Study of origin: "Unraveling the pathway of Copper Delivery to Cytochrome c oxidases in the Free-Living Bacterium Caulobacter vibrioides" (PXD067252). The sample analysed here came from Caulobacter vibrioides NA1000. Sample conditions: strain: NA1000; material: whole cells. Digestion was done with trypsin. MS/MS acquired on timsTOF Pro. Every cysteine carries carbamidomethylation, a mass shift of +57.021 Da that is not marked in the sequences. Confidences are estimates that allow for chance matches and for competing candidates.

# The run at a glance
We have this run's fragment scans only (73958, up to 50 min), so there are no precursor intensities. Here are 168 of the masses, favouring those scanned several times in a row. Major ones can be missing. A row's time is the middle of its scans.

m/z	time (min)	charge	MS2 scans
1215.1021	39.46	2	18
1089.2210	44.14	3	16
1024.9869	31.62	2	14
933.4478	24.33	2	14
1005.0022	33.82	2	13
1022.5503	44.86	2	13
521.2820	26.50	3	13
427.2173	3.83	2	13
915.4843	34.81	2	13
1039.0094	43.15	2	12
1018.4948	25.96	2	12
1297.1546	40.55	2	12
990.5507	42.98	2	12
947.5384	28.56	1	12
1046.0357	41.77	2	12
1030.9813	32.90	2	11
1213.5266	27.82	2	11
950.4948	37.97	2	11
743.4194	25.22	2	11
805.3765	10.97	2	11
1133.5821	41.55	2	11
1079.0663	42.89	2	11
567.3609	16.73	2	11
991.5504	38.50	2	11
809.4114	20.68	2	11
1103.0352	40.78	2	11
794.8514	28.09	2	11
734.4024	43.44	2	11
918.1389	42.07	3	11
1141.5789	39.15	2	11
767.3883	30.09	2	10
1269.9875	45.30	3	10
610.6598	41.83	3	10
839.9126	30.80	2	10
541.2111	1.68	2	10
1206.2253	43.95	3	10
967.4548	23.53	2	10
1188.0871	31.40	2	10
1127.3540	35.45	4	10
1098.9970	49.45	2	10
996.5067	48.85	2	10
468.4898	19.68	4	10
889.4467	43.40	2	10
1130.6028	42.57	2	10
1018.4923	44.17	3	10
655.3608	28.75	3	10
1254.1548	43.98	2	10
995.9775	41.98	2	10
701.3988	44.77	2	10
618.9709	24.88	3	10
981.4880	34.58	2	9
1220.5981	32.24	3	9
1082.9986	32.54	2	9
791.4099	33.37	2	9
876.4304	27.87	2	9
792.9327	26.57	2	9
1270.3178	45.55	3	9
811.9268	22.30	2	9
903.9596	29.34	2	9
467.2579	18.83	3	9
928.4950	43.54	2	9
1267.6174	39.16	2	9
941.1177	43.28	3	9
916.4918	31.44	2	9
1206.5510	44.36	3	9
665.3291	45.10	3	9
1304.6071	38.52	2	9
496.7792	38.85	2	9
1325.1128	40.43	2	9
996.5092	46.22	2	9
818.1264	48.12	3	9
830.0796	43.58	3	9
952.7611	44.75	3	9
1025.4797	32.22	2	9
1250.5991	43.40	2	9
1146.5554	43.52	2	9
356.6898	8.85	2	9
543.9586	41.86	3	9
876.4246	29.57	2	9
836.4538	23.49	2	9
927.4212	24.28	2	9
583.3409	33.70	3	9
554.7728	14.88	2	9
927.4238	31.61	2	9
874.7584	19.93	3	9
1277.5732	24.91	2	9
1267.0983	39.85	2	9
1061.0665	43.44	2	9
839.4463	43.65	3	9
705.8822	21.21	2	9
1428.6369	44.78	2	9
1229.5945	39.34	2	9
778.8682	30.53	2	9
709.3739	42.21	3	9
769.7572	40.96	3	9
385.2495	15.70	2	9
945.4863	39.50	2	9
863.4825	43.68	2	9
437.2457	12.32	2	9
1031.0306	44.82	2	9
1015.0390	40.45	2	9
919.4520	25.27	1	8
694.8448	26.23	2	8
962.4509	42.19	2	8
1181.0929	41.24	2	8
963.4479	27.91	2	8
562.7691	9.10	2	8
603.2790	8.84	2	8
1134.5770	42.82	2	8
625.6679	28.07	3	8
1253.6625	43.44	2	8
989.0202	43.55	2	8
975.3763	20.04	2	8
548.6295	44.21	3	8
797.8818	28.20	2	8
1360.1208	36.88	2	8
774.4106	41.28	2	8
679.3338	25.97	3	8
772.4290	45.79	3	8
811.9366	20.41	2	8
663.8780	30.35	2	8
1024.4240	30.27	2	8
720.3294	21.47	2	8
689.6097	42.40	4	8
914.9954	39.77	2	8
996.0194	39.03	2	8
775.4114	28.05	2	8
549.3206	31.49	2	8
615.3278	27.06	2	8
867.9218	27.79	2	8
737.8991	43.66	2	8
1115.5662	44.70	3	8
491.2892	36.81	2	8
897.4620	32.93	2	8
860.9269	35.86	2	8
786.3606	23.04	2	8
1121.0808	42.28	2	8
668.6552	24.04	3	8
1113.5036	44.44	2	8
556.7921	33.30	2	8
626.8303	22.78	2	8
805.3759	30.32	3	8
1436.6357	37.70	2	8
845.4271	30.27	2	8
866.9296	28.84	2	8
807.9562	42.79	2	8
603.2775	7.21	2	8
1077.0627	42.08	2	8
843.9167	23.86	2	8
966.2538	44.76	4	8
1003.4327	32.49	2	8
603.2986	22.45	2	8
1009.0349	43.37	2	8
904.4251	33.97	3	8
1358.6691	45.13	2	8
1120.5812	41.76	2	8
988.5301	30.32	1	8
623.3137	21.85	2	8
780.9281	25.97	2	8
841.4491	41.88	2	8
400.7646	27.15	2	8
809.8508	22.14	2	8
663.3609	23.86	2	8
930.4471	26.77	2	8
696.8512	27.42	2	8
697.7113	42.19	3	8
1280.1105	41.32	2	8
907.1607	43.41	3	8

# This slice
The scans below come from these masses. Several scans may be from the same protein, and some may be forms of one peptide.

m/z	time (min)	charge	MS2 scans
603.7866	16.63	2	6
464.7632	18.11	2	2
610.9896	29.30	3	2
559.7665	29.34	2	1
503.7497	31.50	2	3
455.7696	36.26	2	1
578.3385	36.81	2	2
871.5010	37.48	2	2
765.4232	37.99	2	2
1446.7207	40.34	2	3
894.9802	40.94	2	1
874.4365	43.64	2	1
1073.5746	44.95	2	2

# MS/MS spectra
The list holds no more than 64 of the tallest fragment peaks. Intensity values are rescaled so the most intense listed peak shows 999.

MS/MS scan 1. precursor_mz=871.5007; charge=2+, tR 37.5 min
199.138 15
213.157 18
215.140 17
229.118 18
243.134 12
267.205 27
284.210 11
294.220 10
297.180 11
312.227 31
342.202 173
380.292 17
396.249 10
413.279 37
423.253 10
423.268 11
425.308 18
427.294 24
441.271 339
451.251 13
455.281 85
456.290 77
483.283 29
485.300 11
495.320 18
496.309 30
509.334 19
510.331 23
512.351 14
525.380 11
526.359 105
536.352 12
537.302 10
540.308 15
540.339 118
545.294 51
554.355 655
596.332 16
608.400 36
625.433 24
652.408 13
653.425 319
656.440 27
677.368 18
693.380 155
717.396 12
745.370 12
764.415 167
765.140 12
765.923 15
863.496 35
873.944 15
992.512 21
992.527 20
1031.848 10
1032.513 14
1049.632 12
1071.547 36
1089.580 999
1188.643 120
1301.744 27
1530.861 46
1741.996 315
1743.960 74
Top candidate: VLVELVPEVAPNHVAR
Confidence: 0.99
Runners-up: none
Peak annotations: {"b2": 213.157, "int. EL-CO": 215.140, "int. VE": 229.118, "int. EL": 243.134, "b3-H2O": 294.220, "b3": 312.227, "int. LVE": 342.202, "a4": 413.279, "b4": 441.271, "a5": 526.359, "y10++": 545.294, "b5": 554.355, "y5": 596.332, "a6": 625.433, "b6": 653.425, "y6": 693.380, "y7": 764.415, "y9": 992.527, "b10": 1049.632, "y10": 1089.580, "y11": 1188.643, "y12": 1301.744, "prec": 1741.996}

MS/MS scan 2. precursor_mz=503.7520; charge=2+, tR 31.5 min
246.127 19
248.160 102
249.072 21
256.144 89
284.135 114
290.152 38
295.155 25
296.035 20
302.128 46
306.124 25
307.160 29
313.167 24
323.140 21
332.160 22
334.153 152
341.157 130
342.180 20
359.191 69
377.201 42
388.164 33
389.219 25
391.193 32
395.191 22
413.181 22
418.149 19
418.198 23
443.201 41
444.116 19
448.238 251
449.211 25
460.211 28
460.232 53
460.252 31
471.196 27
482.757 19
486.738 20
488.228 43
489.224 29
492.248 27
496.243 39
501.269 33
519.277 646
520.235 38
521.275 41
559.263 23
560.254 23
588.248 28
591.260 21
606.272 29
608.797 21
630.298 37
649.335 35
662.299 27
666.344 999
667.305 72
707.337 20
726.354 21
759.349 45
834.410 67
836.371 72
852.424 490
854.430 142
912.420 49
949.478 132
Top candidate: GPWFAAETK
Confidence: 0.99
Runners-up: none
Peak annotations: {"y2": 248.160, "a3": 313.167, "int. WF": 334.153, "b3": 341.157, "y3-H2O": 359.191, "y3": 377.201, "y7-NH3++": 418.198, "y4": 448.238, "a4": 460.232, "b4": 488.228, "y5-H2O": 501.269, "y5": 519.277, "b5": 559.263, "b6": 630.298, "y6": 666.344, "b7": 759.349, "y7-H2O": 834.410, "y7": 852.424, "y8": 949.478}

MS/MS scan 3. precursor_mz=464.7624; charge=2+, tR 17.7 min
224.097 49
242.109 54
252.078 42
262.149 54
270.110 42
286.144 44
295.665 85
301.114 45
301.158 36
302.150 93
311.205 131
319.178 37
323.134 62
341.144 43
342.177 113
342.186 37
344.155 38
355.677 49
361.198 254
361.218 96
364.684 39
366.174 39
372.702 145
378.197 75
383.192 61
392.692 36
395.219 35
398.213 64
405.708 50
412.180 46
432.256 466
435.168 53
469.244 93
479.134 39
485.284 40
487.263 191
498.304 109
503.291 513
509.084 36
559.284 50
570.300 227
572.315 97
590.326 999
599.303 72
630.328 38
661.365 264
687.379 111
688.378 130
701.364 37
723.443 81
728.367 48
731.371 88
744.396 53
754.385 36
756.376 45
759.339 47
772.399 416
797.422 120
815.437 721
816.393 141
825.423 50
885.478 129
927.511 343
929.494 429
Top candidate: LAT[Dehydrated]ASAAVSR
Confidence: 0.90
Runners-up: none
Peak annotations: {"y2": 262.149, "y6++": 295.665, "y3": 361.218, "y8++": 372.702, "y4": 432.256, "y5-H2O": 485.284, "y5": 503.291, "y6-H2O": 572.315, "y6": 590.326, "y7": 661.365, "y8": 744.396, "y9-H2O": 797.422, "y9": 815.437}

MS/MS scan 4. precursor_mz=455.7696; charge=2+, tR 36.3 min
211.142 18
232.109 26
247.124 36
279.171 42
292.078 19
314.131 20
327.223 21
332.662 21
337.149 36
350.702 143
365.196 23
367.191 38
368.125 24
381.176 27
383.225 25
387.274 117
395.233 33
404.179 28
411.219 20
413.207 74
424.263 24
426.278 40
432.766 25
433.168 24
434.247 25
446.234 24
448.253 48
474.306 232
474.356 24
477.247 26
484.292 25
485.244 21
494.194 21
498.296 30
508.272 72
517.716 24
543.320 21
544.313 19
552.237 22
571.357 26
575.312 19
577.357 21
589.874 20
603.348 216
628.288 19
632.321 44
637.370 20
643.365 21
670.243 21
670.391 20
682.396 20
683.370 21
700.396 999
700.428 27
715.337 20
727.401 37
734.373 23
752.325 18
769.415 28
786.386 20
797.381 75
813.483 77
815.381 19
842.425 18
Top candidate: LPPIDLSR
Confidence: 0.45
Runners-up: none of these (prob. 0.55)
Peak annotations: {"b2": 211.142, "y6++": 350.702, "y5": 603.348, "y6-H2O": 682.396, "y6-NH3": 683.370, "y6": 700.396}

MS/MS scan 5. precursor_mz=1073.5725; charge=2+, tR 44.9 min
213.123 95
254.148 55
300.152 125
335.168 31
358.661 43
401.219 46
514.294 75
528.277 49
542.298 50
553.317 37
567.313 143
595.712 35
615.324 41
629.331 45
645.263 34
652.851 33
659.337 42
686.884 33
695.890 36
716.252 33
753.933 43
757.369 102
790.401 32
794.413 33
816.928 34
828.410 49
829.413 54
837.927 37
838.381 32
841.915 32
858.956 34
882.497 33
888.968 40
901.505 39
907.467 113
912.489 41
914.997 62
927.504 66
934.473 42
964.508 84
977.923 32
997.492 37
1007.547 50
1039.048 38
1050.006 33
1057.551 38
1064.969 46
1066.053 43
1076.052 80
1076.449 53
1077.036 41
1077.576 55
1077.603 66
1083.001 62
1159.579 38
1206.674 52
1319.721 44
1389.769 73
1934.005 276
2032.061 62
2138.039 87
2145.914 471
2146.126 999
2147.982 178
Top candidate: LLDHLETAAIQLAGGETISPP
Confidence: 0.90
Runners-up: none
Peak annotations: {"y2": 213.123, "y3": 300.152, "y5": 514.294, "b13-NH3++": 686.884, "y8": 757.369, "b16++": 816.928, "y9": 828.410, "b17-NH3++": 858.956, "b18-H2O++": 914.997, "b9": 964.508, "b20-NH3++": 1007.547, "b10": 1077.603, "b13": 1389.769, "b19": 1934.005, "prec": 2146.126}

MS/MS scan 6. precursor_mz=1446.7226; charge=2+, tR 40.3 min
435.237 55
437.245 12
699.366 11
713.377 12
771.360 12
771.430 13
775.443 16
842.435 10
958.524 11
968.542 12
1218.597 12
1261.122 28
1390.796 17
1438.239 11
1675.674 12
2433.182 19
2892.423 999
Top candidate: TATVSPITSGAPEAPEANVSLSDYVPYR
Confidence: 0.60
Runners-up: none of these (prob. 0.40)
Peak annotations: {"y3": 435.237, "b8": 771.430, "y23": 2433.182, "prec": 2892.423}

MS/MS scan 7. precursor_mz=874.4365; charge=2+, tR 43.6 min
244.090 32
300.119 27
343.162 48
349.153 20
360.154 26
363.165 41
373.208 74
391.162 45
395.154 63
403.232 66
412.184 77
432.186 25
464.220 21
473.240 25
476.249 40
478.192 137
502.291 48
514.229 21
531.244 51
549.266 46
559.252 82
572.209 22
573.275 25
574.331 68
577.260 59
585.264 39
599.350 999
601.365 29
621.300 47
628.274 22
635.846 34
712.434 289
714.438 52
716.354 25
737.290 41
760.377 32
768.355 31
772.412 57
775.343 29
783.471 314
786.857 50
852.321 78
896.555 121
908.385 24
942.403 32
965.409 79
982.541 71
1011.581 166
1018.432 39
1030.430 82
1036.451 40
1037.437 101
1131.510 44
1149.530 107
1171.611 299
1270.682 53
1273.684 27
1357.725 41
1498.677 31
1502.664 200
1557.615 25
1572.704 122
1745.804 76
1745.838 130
Top candidate: GADFSVCDIALPVEVR
Confidence: 0.99
Runners-up: none
Peak annotations: {"b3": 244.090, "a4": 363.165, "b4": 391.162, "y3": 403.232, "b5": 478.192, "y4": 502.291, "a6": 549.266, "b6-H2O": 559.252, "b6": 577.260, "y5": 599.350, "y11++": 635.846, "y6": 712.434, "b7": 737.290, "y7": 783.471, "b8": 852.321, "y8": 896.555, "b9": 965.409, "y9": 1011.581, "b10-H2O": 1018.432, "b10": 1036.451, "b11-H2O": 1131.510, "b11": 1149.530, "y10": 1171.611, "y11": 1270.682, "y12": 1357.725}

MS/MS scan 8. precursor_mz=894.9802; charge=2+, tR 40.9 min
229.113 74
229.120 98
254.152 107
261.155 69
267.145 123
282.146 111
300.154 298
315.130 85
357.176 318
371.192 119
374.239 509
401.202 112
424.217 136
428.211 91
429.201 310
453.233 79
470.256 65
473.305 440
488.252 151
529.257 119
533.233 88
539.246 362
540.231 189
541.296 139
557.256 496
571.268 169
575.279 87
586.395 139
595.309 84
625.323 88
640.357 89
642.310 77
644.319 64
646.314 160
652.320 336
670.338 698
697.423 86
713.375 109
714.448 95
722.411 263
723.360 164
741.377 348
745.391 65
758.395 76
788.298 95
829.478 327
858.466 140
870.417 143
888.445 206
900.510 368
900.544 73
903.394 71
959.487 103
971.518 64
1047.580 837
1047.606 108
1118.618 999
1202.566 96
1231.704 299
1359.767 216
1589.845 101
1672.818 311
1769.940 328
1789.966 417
Top candidate: unassigned
Several fragments fit a peptide of similar m/z: EAVEQIAFADQIVLNK [z=2] - y2 261.155, b3 300.154, y3 374.239, b4 429.201, y4 473.305, b5 557.256, y5 586.395, b6 670.338, y6 714.448, b7 741.377, y7 829.478, b8 888.445, y8 900.510, b9 959.487, y9 1047.580, y10 1118.618, b11 1202.566, y11 1231.704, y12 1359.767

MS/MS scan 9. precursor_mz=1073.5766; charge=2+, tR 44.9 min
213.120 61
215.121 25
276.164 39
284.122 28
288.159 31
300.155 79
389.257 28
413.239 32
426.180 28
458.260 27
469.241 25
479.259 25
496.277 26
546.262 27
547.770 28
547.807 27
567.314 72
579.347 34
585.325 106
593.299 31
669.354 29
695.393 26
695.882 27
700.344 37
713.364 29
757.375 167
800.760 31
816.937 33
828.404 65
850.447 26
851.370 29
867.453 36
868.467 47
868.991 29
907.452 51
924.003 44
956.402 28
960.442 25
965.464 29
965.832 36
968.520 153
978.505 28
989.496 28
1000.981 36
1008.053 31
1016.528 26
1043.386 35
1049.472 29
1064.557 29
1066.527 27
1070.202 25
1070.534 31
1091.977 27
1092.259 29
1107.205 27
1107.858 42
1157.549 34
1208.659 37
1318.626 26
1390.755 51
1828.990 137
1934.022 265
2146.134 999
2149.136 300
The same precursor as scan 5 and at about the same time. The peaks in common include scan 5's b16++, b19, y2, y3, y8 and y9.
Top candidate: LLDHLETAAIQLAGGETISPP
Confidence: 0.90
Runners-up: none
Peak annotations: {"y2": 213.120, "y3": 300.155, "y4": 413.239, "b4": 479.259, "y5-H2O": 496.277, "b13++": 695.393, "y7": 700.344, "y8": 757.375, "b16++": 816.937, "y9": 828.404, "b17++": 867.453, "b18++": 924.003, "prec-H2O++": 1064.557, "b18-H2O": 1828.990, "b19": 1934.022, "prec": 2146.134}

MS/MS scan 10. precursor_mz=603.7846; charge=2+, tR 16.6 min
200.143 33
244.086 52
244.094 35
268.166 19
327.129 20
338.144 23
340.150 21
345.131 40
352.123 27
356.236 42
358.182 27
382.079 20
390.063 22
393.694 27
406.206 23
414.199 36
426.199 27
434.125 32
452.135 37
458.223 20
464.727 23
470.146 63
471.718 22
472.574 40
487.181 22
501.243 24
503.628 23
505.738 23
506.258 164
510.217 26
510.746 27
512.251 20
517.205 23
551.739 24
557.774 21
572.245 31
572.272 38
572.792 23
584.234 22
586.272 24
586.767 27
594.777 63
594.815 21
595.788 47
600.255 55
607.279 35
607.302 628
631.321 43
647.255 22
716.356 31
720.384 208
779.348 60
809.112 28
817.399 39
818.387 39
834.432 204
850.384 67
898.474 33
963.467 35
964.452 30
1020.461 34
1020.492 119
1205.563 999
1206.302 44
Top candidate: GEGENITTTER
Confidence: 0.99
Runners-up: none
Peak annotations: {"b3": 244.094, "int. GENI": 414.199, "int. ENIT": 458.223, "b5-NH3": 470.146, "b5": 487.181, "y4": 506.258, "y9++": 510.746, "prec-H2O++": 594.777, "b6": 600.255, "y5": 607.302, "y6": 720.384, "y7-NH3": 817.399, "y7": 834.432, "y8": 963.467, "y9": 1020.492}

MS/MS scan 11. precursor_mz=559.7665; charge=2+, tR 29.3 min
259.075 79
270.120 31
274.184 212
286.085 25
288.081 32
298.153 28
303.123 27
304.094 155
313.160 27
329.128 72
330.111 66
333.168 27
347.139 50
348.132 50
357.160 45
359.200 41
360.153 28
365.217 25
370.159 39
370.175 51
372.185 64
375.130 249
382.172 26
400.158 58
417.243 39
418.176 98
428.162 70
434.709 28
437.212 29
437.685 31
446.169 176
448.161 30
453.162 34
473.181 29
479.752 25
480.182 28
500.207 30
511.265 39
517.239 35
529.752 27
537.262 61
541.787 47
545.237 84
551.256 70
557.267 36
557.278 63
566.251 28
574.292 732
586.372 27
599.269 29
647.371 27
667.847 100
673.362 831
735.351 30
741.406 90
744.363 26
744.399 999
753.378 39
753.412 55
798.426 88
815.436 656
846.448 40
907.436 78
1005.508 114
Top candidate: [Acetyl]-M[Oxidation]AGGADRGAVR
Confidence: 0.30
Runners-up: none of these (prob. 0.70)
Peak annotations: {"y2": 274.184, "b4": 375.130, "b5-H2O": 428.162, "b5": 446.169, "prec-NH3++": 551.256, "y6": 673.362, "y7": 744.399}

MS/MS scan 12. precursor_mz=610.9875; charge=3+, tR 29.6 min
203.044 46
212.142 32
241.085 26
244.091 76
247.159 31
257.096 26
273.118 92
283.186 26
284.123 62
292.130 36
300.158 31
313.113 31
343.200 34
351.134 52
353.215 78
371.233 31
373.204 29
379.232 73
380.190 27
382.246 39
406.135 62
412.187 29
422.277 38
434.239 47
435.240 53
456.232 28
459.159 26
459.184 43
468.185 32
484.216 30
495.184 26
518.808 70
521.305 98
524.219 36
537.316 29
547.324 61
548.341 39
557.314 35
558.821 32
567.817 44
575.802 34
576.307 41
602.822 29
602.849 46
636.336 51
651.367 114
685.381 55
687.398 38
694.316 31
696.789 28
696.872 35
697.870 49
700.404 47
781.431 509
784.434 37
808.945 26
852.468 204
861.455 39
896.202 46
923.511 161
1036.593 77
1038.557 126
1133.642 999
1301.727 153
Top candidate: SQGADAPAPLAAPHLTSAR
Confidence: 0.99
Runners-up: none
Peak annotations: {"b3": 273.118, "int. DAP": 284.123, "int. PAPL": 379.232, "y4": 434.239, "b5": 459.184, "y10++": 518.808, "int. PAPLAA": 521.305, "y5": 547.324, "y11-NH3++": 558.821, "y12++": 602.849, "y13++": 651.367, "y7": 781.431, "y8": 852.468, "y9": 923.511, "y10": 1036.593, "y11": 1133.642, "y13": 1301.727}

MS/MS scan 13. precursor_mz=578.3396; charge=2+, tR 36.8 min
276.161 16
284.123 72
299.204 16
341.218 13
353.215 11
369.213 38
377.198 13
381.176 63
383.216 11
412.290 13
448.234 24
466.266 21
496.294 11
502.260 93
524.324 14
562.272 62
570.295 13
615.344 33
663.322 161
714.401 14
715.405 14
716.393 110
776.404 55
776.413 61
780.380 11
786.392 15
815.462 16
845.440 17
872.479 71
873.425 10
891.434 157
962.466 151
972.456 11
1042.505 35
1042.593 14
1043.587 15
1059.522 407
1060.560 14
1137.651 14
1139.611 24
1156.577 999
Top candidate: LGLGVTIPETR
Confidence: 0.90
Runners-up: none
Peak annotations: {"b4": 341.218, "y4": 502.260, "y5": 615.344, "y6": 716.393, "y7": 815.462, "y8": 872.479, "y10": 1042.593, "y10 M+1": 1043.587}
Probably mixed in: QALMAFLAHR [z=2] - y3 383.216, y4 496.294, y6 714.401, y7 845.440

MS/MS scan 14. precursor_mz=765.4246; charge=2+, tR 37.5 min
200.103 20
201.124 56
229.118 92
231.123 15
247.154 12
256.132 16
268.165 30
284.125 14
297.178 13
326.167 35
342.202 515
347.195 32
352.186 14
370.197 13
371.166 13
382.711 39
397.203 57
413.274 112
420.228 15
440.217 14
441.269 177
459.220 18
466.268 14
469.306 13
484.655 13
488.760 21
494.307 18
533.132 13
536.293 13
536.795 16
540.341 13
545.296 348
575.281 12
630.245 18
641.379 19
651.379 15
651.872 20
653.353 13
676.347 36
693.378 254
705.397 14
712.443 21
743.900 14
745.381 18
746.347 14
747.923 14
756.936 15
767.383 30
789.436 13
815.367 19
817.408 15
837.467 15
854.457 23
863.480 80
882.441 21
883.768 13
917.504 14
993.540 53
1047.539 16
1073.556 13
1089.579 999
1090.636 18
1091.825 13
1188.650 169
Compared with scan 1, this peptide measures about 212.15 Da lighter. Recurring here: scan 1's y6, y10, y10++ and y11. Shifted by that mass: scan 1's b4 to 229.118 (b2 here), b5 to 342.202 (b3 here), b6 to 441.269 (b4 here), b10 to 837.467 (b8 here).
Top candidate: VELVPEVAPNHVAR
Confidence: 0.90
Runners-up: none
Peak annotations: {"a2": 201.124, "b2": 229.118, "int. VAP": 268.165, "b3": 342.202, "y7++": 382.711, "a4": 413.274, "b4": 441.269, "y10-H2O++": 536.293, "y10-H2O++ M+1": 536.795, "y10++": 545.296, "y6-NH3": 676.347, "y6": 693.378, "b8": 837.467, "y8": 863.480, "y10": 1089.579, "y11": 1188.650}

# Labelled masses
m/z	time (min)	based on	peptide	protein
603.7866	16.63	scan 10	GEGENITTTER	DUF4175 domain-containing protein (Q9A4K2)
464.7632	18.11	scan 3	LAT[Dehydrated]ASAAVSR	MarR-family transcriptional regulator (A0A0H3C9E7)
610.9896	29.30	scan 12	SQGADAPAPLAAPHLTSAR	DUF4175 domain-containing protein (Q9A4K2)
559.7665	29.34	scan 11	[Acetyl]-M[Oxidation]AGGADRGAVR (only a guess)	DUF4175 domain-containing protein (Q9A4K2), if the peptide is right
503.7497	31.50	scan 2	GPWFAAETK	peptidylprolyl isomerase (A0A0H3C747)
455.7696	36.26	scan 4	LPPIDLSR (only a guess)	DUF4175 domain-containing protein (Q9A4K2), if the peptide is right
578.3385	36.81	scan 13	LGLGVTIPETR	Chemotaxis protein cheW (A0A0H3C4M8)
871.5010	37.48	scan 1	VLVELVPEVAPNHVAR	peptidylprolyl isomerase (A0A0H3C747)
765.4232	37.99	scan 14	VELVPEVAPNHVAR	peptidylprolyl isomerase (A0A0H3C747)
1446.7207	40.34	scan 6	TATVSPITSGAPEAPEANVSLSDYVPYR (uncertain)	MarR-family transcriptional regulator (A0A0H3C9E7), if the peptide is right
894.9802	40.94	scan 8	unlabelled	-
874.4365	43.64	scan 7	GADFSVCDIALPVEVR	peptidylprolyl isomerase (A0A0H3C747)
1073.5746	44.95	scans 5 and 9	LLDHLETAAIQLAGGETISPP	MarR-family transcriptional regulator (A0A0H3C9E7)

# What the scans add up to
- Scans 1, 2, 7 and 14: 4 peptides of peptidylprolyl isomerase (CCNA_01654, A0A0H3C747). These scans cover residues 53-68, 252-260 and 267-282 of its 282 residues.
- Scans 3, 5 and 9: 2 peptides of MarR-family transcriptional regulator (CCNA_02270, A0A0H3C9E7). These scans cover residues 30-39 and 149-169 of its 169 residues. Scan 6 may belong here too.
- Scans 10 and 12: 2 peptides of DUF4175 domain-containing protein (CC_2829, Q9A4K2). These scans cover residues 180-198 and 340-350 of its 749 residues. Scans 4 and 11 may belong here too.